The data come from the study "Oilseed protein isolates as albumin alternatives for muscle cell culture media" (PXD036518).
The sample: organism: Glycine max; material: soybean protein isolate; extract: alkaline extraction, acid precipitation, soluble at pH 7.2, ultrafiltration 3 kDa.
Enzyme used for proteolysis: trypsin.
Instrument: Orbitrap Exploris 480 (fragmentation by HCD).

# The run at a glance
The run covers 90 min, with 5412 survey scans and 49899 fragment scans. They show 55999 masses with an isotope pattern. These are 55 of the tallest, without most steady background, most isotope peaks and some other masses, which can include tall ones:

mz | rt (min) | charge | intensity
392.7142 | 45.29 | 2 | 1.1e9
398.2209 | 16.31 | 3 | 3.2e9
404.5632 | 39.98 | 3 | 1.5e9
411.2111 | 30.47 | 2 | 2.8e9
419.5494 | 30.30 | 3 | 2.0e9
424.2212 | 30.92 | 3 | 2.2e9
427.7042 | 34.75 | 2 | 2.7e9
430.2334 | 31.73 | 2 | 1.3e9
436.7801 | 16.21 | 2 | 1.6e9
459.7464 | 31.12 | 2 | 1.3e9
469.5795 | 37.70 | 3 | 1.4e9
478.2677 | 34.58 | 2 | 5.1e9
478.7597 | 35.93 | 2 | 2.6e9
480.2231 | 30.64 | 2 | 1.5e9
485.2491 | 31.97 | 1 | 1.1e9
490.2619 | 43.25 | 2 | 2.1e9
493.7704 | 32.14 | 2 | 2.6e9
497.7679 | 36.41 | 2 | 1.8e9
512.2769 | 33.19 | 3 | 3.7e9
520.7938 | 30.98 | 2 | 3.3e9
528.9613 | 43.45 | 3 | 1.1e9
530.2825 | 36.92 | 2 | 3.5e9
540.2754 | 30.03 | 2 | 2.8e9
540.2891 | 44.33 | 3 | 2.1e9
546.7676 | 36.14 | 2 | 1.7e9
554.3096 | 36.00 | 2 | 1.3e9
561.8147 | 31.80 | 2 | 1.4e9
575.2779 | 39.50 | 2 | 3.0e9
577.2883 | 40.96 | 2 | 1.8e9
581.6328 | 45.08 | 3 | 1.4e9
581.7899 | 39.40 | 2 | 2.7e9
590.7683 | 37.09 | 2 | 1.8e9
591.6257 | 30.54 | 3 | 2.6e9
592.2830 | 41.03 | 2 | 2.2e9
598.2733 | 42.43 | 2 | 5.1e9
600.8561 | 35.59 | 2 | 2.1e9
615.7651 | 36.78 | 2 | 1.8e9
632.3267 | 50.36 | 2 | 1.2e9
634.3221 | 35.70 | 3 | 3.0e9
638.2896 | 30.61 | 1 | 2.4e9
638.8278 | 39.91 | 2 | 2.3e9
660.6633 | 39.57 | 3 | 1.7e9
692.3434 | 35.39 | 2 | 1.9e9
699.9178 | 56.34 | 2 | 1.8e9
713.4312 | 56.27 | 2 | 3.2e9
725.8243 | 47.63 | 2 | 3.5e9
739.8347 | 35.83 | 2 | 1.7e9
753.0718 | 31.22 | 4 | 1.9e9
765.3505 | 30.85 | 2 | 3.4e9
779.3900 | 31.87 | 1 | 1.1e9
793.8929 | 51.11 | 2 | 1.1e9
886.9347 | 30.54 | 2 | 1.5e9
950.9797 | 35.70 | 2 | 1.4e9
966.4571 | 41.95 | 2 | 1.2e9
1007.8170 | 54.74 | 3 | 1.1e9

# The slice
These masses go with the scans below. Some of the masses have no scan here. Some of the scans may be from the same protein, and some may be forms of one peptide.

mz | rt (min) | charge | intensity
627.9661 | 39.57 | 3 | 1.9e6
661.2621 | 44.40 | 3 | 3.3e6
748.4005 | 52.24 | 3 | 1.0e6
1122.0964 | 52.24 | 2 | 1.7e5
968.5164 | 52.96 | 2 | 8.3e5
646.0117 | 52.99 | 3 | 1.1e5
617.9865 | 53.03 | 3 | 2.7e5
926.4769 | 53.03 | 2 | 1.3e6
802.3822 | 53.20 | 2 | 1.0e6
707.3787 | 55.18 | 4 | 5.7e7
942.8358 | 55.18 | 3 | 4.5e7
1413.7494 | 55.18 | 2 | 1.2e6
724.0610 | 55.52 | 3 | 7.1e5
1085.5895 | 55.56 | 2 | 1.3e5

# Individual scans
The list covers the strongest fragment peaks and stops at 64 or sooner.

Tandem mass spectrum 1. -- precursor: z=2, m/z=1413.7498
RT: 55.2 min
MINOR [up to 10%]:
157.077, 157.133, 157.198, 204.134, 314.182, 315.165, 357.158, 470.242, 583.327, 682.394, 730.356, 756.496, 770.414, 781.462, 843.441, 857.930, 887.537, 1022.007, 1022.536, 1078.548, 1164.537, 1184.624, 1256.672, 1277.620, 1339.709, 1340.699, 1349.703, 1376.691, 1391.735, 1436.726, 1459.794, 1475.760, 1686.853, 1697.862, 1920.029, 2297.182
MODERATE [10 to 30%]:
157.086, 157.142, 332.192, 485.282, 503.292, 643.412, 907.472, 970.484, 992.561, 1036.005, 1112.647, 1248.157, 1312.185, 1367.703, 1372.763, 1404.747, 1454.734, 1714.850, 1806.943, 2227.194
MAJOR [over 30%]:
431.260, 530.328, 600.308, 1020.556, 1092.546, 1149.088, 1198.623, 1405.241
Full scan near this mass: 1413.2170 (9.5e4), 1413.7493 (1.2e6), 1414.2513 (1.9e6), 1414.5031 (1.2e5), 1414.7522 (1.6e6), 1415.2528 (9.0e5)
Top candidate: TLNRN[Deamidated]GLHLPSYSPYPQMIIVVQGK
How sure: very strong
Labelled peaks: 204.134 (y2) | 332.192 (y3) | 431.260 (y4) | 530.328 (y5) | 643.412 (y6) | 756.496 (y7) | 887.537 (y8) | 1112.647 (y10) | 1372.763 (y12) | 1459.794 (y13) | 1806.943 (y16) | 1920.029 (y17) | 2227.194 (y20) | 485.282 (b4) | 600.308 (b5) | 770.414 (b7) | 907.472 (b8) | 1020.556 (b9) | 1367.703 (b12) | 1454.734 (b13) | 1714.850 (b15) | 857.930 (b15++) | 970.484 (b17++) | 1036.005 (b18++) | 1092.546 (b19++) | 2297.182 (b20) | 1149.088 (b20++) | 1198.623 (b21++) | 1248.157 (b22++) | 1312.185 (b23++) | 1340.699 (b24++) | 314.182 (y3-H2O) | 315.165 (y3-NH3) | 1349.703 (b12-H2O) | 1436.726 (b13-H2O) | 992.561 (a9) | 1339.709 (a12) | 1686.853 (a15) | 1404.747 (p-H2O++) | 1405.241 (p-NH3++) | 357.158 (int(PQM)) | 470.242 (int(PQMI)) | 583.327 (int(PQMII)) | 682.394 (int(PQMIIV)) | 730.356 (int(PYPQMI))

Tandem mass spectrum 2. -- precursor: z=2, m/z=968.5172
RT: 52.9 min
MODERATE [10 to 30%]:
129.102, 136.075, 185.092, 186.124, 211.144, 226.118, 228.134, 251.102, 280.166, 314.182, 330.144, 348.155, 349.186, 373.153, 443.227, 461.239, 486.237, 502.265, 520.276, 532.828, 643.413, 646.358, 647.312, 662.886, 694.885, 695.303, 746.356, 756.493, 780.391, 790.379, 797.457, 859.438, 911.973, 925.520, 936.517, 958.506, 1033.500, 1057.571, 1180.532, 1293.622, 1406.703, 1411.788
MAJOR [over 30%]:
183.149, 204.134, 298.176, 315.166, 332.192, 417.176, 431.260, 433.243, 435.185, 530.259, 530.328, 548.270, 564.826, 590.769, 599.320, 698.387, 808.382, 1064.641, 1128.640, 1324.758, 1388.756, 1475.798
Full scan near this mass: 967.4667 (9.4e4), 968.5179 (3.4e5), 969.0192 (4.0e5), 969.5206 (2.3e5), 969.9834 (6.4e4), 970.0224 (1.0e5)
Relative to scan 1, this peptide measures about 890.47 Da lighter. Shared peaks include that scan's y2, y3, y4, y5, y6 and y7. Moved by the same mass: scan 1's b20 to 1406.703 (b12 here).
Top candidate: LPSYSPYPQM[Oxidation]IIVVQGK
How sure: strong
Labelled peaks: 204.134 (y2) | 332.192 (y3) | 431.260 (y4) | 530.328 (y5) | 643.413 (y6) | 756.493 (y7) | 1128.640 (y10) | 564.826 (y10++) | 646.358 (y11++) | 1388.756 (y12) | 694.885 (y12++) | 1475.798 (y13) | 911.973 (y16++) | 211.144 (b2) | 298.176 (b3) | 461.239 (b4) | 548.270 (b5) | 808.382 (b7) | 1033.500 (b9) | 1180.532 (b10) | 1293.622 (b11) | 1406.703 (b12) | 129.102 (y1-H2O) | 186.124 (y2-H2O) | 314.182 (y3-H2O) | 315.166 (y3-NH3) | 1064.641 (y10-CH4SO) | 532.828 (y10-CH4SO++) | 1324.758 (y12-CH4SO) | 662.886 (y12-CH4SO++) | 1411.788 (y13-CH4SO) | 280.166 (b3-H2O) | 443.227 (b4-H2O) | 530.259 (b5-H2O) | 790.379 (b7-H2O) | 183.149 (a2) | 433.243 (a4) | 520.276 (a5) | 780.391 (a7) | 936.517 (p-CH4SO++) | 185.092 (int(PS)) | 226.118 (int(PQ)) | 228.134 (int(VQ)) | 251.102 (int(SY)) | 330.144 (int(PSY-H2O)) | 348.155 (int(PSY)) | 373.153 (int(PQM[Oxidation])) | 435.185 (int(PSYS)) | 486.237 (int(PYPQ)) | 502.265 (int(QM[Oxidation]II)) | 599.320 (int(PQM[Oxidation]II)) | 695.303 (int(PSYSPY)) | 698.387 (int(PQM[Oxidation]IIV)) | 746.356 (int(PYPQM[Oxidation]I)) | 136.075 (immonium Y)

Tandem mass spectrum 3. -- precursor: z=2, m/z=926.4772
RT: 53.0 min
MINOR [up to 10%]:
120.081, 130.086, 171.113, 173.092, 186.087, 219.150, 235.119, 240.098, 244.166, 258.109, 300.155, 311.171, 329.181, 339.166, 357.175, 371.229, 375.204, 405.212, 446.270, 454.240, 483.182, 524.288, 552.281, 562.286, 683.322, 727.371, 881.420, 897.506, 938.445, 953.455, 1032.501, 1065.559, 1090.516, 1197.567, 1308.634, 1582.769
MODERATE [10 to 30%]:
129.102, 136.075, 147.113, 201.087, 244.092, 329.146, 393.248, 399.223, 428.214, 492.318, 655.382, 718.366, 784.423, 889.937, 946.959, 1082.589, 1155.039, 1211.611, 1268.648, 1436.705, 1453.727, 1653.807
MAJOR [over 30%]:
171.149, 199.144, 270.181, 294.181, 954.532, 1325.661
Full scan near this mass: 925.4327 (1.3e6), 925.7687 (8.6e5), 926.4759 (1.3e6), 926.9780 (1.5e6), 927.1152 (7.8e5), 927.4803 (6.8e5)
Top candidate: VVAEQGGEQGLEYVVFK
How sure: very strong
Labelled peaks: 147.113 (y1) | 294.181 (y2) | 393.248 (y3) | 492.318 (y4) | 655.382 (y5) | 784.423 (y6) | 897.506 (y7) | 954.532 (y8) | 1082.589 (y9) | 1268.648 (y11) | 1325.661 (y12) | 1453.727 (y13) | 727.371 (y13++) | 1582.769 (y14) | 1653.807 (y15) | 199.144 (b2) | 270.181 (b3) | 399.223 (b4) | 1197.567 (b12) | 129.102 (y1-H2O) | 130.086 (y1-NH3) | 1065.559 (y9-NH3) | 1308.634 (y12-NH3) | 1436.705 (y13-NH3) | 718.366 (y13-H2O++) | 171.149 (a2) | 371.229 (a4) | 171.113 (int(VA)) | 173.092 (int(AE-CO)) | 186.087 (int(QG)) | 201.087 (int(AE)) | 240.098 (int(EQ-H2O)) | 244.092 (int(GGE)) | 258.109 (int(EQ)) | 300.155 (int(VAE)) | 329.146 (int(AEQ)) | 428.214 (int(VAEQ)) | 120.081 (immonium F) | 136.075 (immonium Y)

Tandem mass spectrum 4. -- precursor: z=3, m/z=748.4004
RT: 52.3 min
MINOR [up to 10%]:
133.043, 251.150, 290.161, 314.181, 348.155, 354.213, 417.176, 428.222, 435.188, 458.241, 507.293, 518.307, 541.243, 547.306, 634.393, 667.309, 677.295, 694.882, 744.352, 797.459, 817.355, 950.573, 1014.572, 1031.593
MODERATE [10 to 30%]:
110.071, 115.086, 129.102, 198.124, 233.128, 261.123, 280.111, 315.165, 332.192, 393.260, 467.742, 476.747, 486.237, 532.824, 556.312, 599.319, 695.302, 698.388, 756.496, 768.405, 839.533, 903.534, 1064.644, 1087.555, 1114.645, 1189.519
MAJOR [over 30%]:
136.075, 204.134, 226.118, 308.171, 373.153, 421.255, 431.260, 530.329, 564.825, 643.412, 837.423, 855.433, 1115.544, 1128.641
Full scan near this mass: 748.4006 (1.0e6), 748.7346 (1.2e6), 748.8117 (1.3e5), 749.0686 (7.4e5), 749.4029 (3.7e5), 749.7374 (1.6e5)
Compared with scan 2, this peptide measures about 307.16 Da heavier. Recurring here: that scan's y3, y4, y5, y6, y7, y10, y10++ and y12++. Shifted by that mass: scan 2's b2 to 518.307 (b5 here), b4 to 768.405 (b7 here), b5 to 855.433 (b8 here), b7 to 1115.544 (b10 here).
Top candidate: GLHLPSYSPYPQM[Oxidation]IIVVQGK
How sure: very strong
Labelled peaks: 204.134 (y2) | 332.192 (y3) | 431.260 (y4) | 530.329 (y5) | 643.412 (y6) | 756.496 (y7) | 903.534 (y8) | 1031.593 (y9) | 1128.641 (y10) | 564.825 (y10++) | 694.882 (y12++) | 308.171 (b3) | 421.255 (b4) | 518.307 (b5) | 768.405 (b7) | 855.433 (b8) | 428.222 (b8++) | 476.747 (b9++) | 1115.544 (b10) | 744.352 (b13++) | 129.102 (y1-H2O) | 314.181 (y3-H2O) | 315.165 (y3-NH3) | 839.533 (y8-CH4SO) | 1014.572 (y9-NH3) | 1064.644 (y10-CH4SO) | 532.824 (y10-CH4SO++) | 556.312 (y10-NH3++) | 290.161 (b3-H2O) | 837.423 (b8-H2O) | 467.742 (b9-H2O++) | 393.260 (a4) | 1087.555 (a10) | 198.124 (int(PQ-CO)) | 226.118 (int(PQ)) | 233.128 (int(PY-CO)) | 251.150 (int(LH)) | 261.123 (int(PY)) | 348.155 (int(PSY)) | 373.153 (int(PQM[Oxidation])) | 435.188 (int(PSYS)) | 486.237 (int(PYPQ)) | 599.319 (int(PQM[Oxidation]II)) | 695.302 (int(PSYSPY)) | 698.388 (int(PQM[Oxidation]IIV)) | 110.071 (immonium H) | 136.075 (immonium Y)

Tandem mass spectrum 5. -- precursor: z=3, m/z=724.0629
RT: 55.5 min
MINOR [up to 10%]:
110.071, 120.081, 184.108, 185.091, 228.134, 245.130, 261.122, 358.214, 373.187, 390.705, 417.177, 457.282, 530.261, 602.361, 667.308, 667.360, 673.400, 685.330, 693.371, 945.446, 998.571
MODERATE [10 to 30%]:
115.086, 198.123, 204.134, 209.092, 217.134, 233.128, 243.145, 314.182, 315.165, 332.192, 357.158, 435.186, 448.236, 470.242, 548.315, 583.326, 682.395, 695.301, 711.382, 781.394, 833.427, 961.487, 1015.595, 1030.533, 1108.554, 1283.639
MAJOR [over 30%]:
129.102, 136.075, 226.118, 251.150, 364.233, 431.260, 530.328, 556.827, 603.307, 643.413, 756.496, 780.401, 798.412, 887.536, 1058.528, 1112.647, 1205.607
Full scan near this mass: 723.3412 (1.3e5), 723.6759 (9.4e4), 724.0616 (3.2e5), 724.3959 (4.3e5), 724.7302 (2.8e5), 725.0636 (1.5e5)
Compared with scan 4, the neutral mass is about 73.01 Da lighter. Shared peaks include that scan's y2, y3, y4, y5, y6 and y7.
Top candidate: LHLPSYSPYPQMIIVVQGK
How sure: very strong
Labelled peaks: 204.134 (y2) | 332.192 (y3) | 431.260 (y4) | 530.328 (y5) | 643.413 (y6) | 756.496 (y7) | 887.536 (y8) | 1015.595 (y9) | 1112.647 (y10) | 556.827 (y10++) | 251.150 (b2) | 364.233 (b3) | 548.315 (b5) | 711.382 (b6) | 798.412 (b7) | 448.236 (b8++) | 1058.528 (b9) | 1283.639 (b11) | 129.102 (y1-H2O) | 314.182 (y3-H2O) | 315.165 (y3-NH3) | 998.571 (y9-NH3) | 693.371 (b6-H2O) | 780.401 (b7-H2O) | 390.705 (b7-H2O++) | 1030.533 (a9) | 185.091 (int(PS)) | 198.123 (int(PQ-CO)) | 226.118 (int(PQ)) | 228.134 (int(VQ)) | 233.128 (int(PY-CO)) | 245.130 (int(MI)) | 261.122 (int(PY)) | 357.158 (int(PQM)) | 358.214 (int(MII)) | 373.187 (int(QMI)) | 435.186 (int(PSYS)) | 457.282 (int(MIIV)) | 470.242 (int(PQMI)) | 583.326 (int(PQMII)) | 682.395 (int(PQMIIV)) | 695.301 (int(PSYSPY)) | 110.071 (immonium H) | 136.075 (immonium Y)

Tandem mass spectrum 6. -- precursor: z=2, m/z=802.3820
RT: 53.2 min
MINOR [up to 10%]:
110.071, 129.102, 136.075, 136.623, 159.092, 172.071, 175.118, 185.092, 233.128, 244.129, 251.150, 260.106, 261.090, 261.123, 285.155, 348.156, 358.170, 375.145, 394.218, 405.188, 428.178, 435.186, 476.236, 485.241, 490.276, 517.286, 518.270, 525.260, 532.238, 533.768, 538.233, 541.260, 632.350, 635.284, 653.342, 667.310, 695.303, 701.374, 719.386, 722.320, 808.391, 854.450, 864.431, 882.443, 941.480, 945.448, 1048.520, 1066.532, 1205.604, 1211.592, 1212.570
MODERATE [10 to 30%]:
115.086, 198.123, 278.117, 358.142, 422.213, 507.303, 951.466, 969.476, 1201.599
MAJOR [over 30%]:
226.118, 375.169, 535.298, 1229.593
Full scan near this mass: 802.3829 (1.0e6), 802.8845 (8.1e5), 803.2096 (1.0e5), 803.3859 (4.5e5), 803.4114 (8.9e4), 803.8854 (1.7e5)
Top candidate: NGLHLPSYSPYPQM
How sure: very strong
Labelled peaks: 278.117 (y2) | 375.169 (y3) | 538.233 (y4) | 635.284 (y5) | 722.320 (y6) | 172.071 (b2) | 285.155 (b3) | 422.213 (b4) | 535.298 (b5) | 632.350 (b6) | 719.386 (b7) | 882.443 (b8) | 969.476 (b9) | 485.241 (b9++) | 1066.532 (b10) | 533.768 (b10++) | 1229.593 (b11) | 260.106 (y2-H2O) | 261.090 (y2-NH3) | 358.142 (y3-NH3) | 405.188 (b4-NH3) | 517.286 (b5-H2O) | 518.270 (b5-NH3) | 701.374 (b7-H2O) | 864.431 (b8-H2O) | 951.466 (b9-H2O) | 476.236 (b9-H2O++) | 1048.520 (b10-H2O) | 525.260 (b10-NH3++) | 1211.592 (b11-H2O) | 1212.570 (b11-NH3) | 394.218 (a4) | 507.303 (a5) | 854.450 (a8) | 941.480 (a9) | 1201.599 (a11) | 185.092 (int(PS)) | 198.123 (int(PQ-CO)) | 226.118 (int(PQ)) | 233.128 (int(PY-CO)) | 251.150 (int(LH)) | 261.123 (int(PY)) | 348.156 (int(PSY)) | 435.186 (int(PSYS)) | 532.238 (int(PSYSP)) | 695.303 (int(PSYSPY)) | 110.071 (immonium H) | 136.075 (immonium Y)

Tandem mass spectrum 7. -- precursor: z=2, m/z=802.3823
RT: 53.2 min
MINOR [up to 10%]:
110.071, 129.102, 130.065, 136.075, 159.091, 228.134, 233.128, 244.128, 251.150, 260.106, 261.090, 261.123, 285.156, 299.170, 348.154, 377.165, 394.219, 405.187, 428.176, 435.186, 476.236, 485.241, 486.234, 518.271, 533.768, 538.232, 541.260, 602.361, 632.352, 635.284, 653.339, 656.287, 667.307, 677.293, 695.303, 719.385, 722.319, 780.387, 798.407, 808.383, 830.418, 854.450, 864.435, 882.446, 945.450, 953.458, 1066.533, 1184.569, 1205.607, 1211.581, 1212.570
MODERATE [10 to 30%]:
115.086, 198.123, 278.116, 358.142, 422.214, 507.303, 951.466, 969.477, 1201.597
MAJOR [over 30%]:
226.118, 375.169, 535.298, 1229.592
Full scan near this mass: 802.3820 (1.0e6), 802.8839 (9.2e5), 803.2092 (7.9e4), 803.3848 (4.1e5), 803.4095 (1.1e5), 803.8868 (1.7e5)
Same precursor as scan 6 and at about the same time. The peaks in common include that scan's b10, b10++, b11, y2, y3, y4, y5 and y6.
Top candidate: NGLHLPSYSPYPQM
How sure: very strong
Labelled peaks: 278.116 (y2) | 375.169 (y3) | 538.232 (y4) | 635.284 (y5) | 722.319 (y6) | 285.156 (b3) | 422.214 (b4) | 535.298 (b5) | 632.352 (b6) | 719.385 (b7) | 882.446 (b8) | 969.477 (b9) | 485.241 (b9++) | 1066.533 (b10) | 533.768 (b10++) | 1229.592 (b11) | 260.106 (y2-H2O) | 261.090 (y2-NH3) | 358.142 (y3-NH3) | 405.187 (b4-NH3) | 518.271 (b5-NH3) | 864.435 (b8-H2O) | 951.466 (b9-H2O) | 476.236 (b9-H2O++) | 1211.581 (b11-H2O) | 1212.570 (b11-NH3) | 394.219 (a4) | 507.303 (a5) | 854.450 (a8) | 1201.597 (a11) | 198.123 (int(PQ-CO)) | 226.118 (int(PQ)) | 233.128 (int(PY-CO)) | 251.150 (int(LH)) | 261.123 (int(PY)) | 348.154 (int(PSY)) | 435.186 (int(PSYS)) | 486.234 (int(PYPQ)) | 695.303 (int(PSYSPY)) | 110.071 (immonium H) | 136.075 (immonium Y)

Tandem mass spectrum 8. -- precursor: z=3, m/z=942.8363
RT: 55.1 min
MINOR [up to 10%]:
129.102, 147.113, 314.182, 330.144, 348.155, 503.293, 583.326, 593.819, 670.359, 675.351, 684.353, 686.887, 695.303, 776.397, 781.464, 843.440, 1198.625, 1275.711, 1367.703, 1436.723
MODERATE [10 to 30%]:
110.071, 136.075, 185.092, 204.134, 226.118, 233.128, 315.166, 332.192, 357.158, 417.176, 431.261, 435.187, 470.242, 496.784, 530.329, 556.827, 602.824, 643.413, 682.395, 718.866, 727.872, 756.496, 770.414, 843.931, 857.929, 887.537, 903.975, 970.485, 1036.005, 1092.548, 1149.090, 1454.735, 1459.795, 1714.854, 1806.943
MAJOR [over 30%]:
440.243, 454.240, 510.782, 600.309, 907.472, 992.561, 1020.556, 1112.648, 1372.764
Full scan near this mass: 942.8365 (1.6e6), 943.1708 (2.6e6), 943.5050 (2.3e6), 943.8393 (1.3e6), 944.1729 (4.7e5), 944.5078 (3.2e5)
The same neutral mass as scan 1, at another charge and at about the same time. The peaks in common include scan 1's y5, y6, y7, y8, y10, y12, y13 and y16.
Top candidate: TLNRN[Deamidated]GLHLPSYSPYPQMIIVVQGK
How sure: strong
Labelled peaks: 147.113 (y1) | 204.134 (y2) | 332.192 (y3) | 431.261 (y4) | 530.329 (y5) | 643.413 (y6) | 756.496 (y7) | 887.537 (y8) | 1112.648 (y10) | 556.827 (y10++) | 1275.711 (y11) | 1372.764 (y12) | 686.887 (y12++) | 1459.795 (y13) | 1806.943 (y16) | 903.975 (y16++) | 600.309 (b5) | 770.414 (b7) | 907.472 (b8) | 454.240 (b8++) | 1020.556 (b9) | 510.782 (b9++) | 602.824 (b11++) | 1367.703 (b12) | 684.353 (b12++) | 1454.735 (b13) | 727.872 (b13++) | 776.397 (b14++) | 1714.854 (b15) | 857.929 (b15++) | 970.485 (b17++) | 1036.005 (b18++) | 1092.548 (b19++) | 1149.090 (b20++) | 1198.625 (b21++) | 129.102 (y1-H2O) | 314.182 (y3-H2O) | 315.166 (y3-NH3) | 593.819 (b11-H2O++) | 675.351 (b12-H2O++) | 1436.723 (b13-H2O) | 718.866 (b13-H2O++) | 992.561 (a9) | 185.092 (int(PS)) | 226.118 (int(PQ)) | 330.144 (int(PSY-H2O)) | 348.155 (int(PSY)) | 357.158 (int(PQM)) | 435.187 (int(PSYS)) | 470.242 (int(PQMI)) | 583.326 (int(PQMII)) | 682.395 (int(PQMIIV)) | 695.303 (int(PSYSPY)) | 110.071 (immonium H) | 136.075 (immonium Y)

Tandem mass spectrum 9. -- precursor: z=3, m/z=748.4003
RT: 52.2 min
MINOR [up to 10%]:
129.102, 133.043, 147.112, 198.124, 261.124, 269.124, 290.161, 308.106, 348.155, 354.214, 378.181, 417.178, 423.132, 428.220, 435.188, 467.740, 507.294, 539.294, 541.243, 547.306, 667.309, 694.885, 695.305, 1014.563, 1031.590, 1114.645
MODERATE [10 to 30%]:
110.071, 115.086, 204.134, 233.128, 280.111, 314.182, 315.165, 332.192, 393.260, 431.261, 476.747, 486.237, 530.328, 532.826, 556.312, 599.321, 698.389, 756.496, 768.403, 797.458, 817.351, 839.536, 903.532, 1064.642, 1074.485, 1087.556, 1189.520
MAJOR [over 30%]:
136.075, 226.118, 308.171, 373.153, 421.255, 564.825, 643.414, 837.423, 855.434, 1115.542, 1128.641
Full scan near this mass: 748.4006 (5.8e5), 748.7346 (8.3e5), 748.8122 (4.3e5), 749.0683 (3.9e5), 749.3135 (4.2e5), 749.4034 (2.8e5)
The same precursor as scan 4 and at about the same time. The peaks in common include scan 4's y5, y6, y7, y8, y9, y10, y10++ and y12++.
Top candidate: GLHLPSYSPYPQM[Oxidation]IIVVQGK
How sure: very strong
Labelled peaks: 147.112 (y1) | 204.134 (y2) | 332.192 (y3) | 431.261 (y4) | 530.328 (y5) | 643.414 (y6) | 756.496 (y7) | 903.532 (y8) | 1031.590 (y9) | 1128.641 (y10) | 564.825 (y10++) | 694.885 (y12++) | 308.171 (b3) | 421.255 (b4) | 768.403 (b7) | 855.434 (b8) | 428.220 (b8++) | 476.747 (b9++) | 1115.542 (b10) | 129.102 (y1-H2O) | 314.182 (y3-H2O) | 315.165 (y3-NH3) | 839.536 (y8-CH4SO) | 1014.563 (y9-NH3) | 1064.642 (y10-CH4SO) | 532.826 (y10-CH4SO++) | 556.312 (y10-NH3++) | 290.161 (b3-H2O) | 837.423 (b8-H2O) | 467.740 (b9-H2O++) | 393.260 (a4) | 1087.556 (a10) | 198.124 (int(PQ-CO)) | 226.118 (int(PQ)) | 233.128 (int(PY-CO)) | 261.124 (int(PY)) | 348.155 (int(PSY)) | 373.153 (int(PQM[Oxidation])) | 435.188 (int(PSYS)) | 486.237 (int(PYPQ)) | 599.321 (int(PQM[Oxidation]II)) | 695.305 (int(PSYSPY)) | 698.389 (int(PQM[Oxidation]IIV)) | 110.071 (immonium H) | 136.075 (immonium Y)

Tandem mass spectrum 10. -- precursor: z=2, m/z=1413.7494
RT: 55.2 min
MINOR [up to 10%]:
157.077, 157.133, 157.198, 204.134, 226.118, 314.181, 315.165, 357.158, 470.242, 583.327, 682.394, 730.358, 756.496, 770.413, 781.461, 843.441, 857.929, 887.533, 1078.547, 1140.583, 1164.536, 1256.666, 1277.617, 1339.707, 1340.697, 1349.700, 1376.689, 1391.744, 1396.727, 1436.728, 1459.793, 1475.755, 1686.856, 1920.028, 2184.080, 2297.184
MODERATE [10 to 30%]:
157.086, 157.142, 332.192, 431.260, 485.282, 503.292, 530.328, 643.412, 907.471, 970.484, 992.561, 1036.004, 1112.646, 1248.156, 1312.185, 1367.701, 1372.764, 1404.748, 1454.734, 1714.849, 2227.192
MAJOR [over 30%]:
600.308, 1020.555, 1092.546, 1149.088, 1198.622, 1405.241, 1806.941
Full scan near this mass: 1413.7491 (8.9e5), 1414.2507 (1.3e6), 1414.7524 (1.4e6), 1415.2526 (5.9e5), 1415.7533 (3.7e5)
Same precursor as scan 1 and at about the same time. Recurring here: scan 1's y7, y8, y10, y12, y13, y16, y17 and y20.
Top candidate: TLNRN[Deamidated]GLHLPSYSPYPQMIIVVQGK
How sure: very strong
Labelled peaks: 204.134 (y2) | 332.192 (y3) | 431.260 (y4) | 530.328 (y5) | 643.412 (y6) | 756.496 (y7) | 887.533 (y8) | 1112.646 (y10) | 1372.764 (y12) | 1459.793 (y13) | 1806.941 (y16) | 1920.028 (y17) | 2227.192 (y20) | 485.282 (b4) | 600.308 (b5) | 770.413 (b7) | 907.471 (b8) | 1020.555 (b9) | 1367.701 (b12) | 1454.734 (b13) | 1714.849 (b15) | 857.929 (b15++) | 970.484 (b17++) | 1036.004 (b18++) | 2184.080 (b19) | 1092.546 (b19++) | 2297.184 (b20) | 1149.088 (b20++) | 1198.622 (b21++) | 1248.156 (b22++) | 1312.185 (b23++) | 1340.697 (b24++) | 314.181 (y3-H2O) | 315.165 (y3-NH3) | 1349.700 (b12-H2O) | 1436.728 (b13-H2O) | 1140.583 (b20-NH3++) | 992.561 (a9) | 1339.707 (a12) | 1686.856 (a15) | 1404.748 (p-H2O++) | 1405.241 (p-NH3++) | 226.118 (int(PQ)) | 357.158 (int(PQM)) | 470.242 (int(PQMI)) | 583.327 (int(PQMII)) | 682.394 (int(PQMIIV)) | 730.358 (int(PYPQMI))

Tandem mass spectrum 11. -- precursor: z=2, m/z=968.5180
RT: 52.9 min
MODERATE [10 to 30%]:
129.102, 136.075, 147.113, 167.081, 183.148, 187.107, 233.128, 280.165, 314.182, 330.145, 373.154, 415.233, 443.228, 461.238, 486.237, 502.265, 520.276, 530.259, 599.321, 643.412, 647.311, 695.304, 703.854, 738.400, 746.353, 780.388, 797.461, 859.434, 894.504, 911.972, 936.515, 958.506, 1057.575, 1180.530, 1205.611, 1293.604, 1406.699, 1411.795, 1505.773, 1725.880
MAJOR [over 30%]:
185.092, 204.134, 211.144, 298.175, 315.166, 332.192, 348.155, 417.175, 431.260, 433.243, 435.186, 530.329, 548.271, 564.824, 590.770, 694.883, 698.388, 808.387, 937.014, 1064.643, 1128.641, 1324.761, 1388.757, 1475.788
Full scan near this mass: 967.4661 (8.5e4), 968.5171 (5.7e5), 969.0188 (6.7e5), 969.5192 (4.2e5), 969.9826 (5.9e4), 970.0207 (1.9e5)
The same precursor as scan 2 and at about the same time. The peaks in common include scan 2's y5, y6, y10, y10++, y12, y12++, y13 and y16++.
Top candidate: LPSYSPYPQM[Oxidation]IIVVQGK
How sure: strong
Labelled peaks: 147.113 (y1) | 204.134 (y2) | 332.192 (y3) | 431.260 (y4) | 530.329 (y5) | 643.412 (y6) | 1128.641 (y10) | 564.824 (y10++) | 1388.757 (y12) | 694.883 (y12++) | 1475.788 (y13) | 738.400 (y13++) | 1725.880 (y15) | 911.972 (y16++) | 211.144 (b2) | 298.175 (b3) | 461.238 (b4) | 548.271 (b5) | 808.387 (b7) | 1180.530 (b10) | 1293.604 (b11) | 1406.699 (b12) | 1505.773 (b13) | 129.102 (y1-H2O) | 187.107 (y2-NH3) | 314.182 (y3-H2O) | 315.166 (y3-NH3) | 1064.643 (y10-CH4SO) | 1324.761 (y12-CH4SO) | 1411.795 (y13-CH4SO) | 280.165 (b3-H2O) | 443.228 (b4-H2O) | 530.259 (b5-H2O) | 183.148 (a2) | 433.243 (a4) | 520.276 (a5) | 780.388 (a7) | 936.515 (p-CH4SO++) | 167.081 (int(PS-H2O)) | 185.092 (int(PS)) | 330.145 (int(PSY-H2O)) | 348.155 (int(PSY)) | 373.154 (int(PQM[Oxidation])) | 435.186 (int(PSYS)) | 486.237 (int(PYPQ)) | 502.265 (int(QM[Oxidation]II)) | 599.321 (int(PQM[Oxidation]II)) | 695.304 (int(PSYSPY)) | 698.388 (int(PQM[Oxidation]IIV)) | 746.353 (int(PYPQM[Oxidation]I)) | 136.075 (immonium Y) | 937.014 (p-CH4SO++ 13C)

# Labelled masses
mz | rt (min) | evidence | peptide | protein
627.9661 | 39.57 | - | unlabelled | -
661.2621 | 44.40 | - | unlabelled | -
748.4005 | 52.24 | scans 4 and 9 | GLHLPSYSPYPQM[Oxidation]IIVVQGK | a variant or close relative of GY5
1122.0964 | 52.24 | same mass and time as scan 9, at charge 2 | GLHLPSYSPYPQM[Oxidation]IIVVQGK | a variant or close relative of GY5
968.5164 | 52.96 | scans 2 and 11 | LPSYSPYPQM[Oxidation]IIVVQGK | a variant or close relative of GY5
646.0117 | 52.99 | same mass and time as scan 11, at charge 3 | LPSYSPYPQM[Oxidation]IIVVQGK | a variant or close relative of GY5
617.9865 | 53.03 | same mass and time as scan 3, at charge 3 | VVAEQGGEQGLEYVVFK | a variant or close relative of GY5
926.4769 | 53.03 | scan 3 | VVAEQGGEQGLEYVVFK | a variant or close relative of GY5
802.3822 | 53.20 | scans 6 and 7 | NGLHLPSYSPYPQM | a variant or close relative of GY5
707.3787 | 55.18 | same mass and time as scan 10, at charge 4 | TLNRN[Deamidated]GLHLPSYSPYPQMIIVVQGK | a variant or close relative of GY5
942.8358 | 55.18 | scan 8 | TLNRN[Deamidated]GLHLPSYSPYPQMIIVVQGK | a variant or close relative of GY5
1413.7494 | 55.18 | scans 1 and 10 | TLNRN[Deamidated]GLHLPSYSPYPQMIIVVQGK | a variant or close relative of GY5
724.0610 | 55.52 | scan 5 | LHLPSYSPYPQMIIVVQGK | a variant or close relative of GY5
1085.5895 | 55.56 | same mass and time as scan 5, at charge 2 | LHLPSYSPYPQMIIVVQGK | a variant or close relative of GY5

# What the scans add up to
- Scans 1, 2, 3, 4, 5, 6, 7, 8, 9, 10 and 11: 6 peptides of Glycinin G5 (GY5, P04347) or of its close relatives.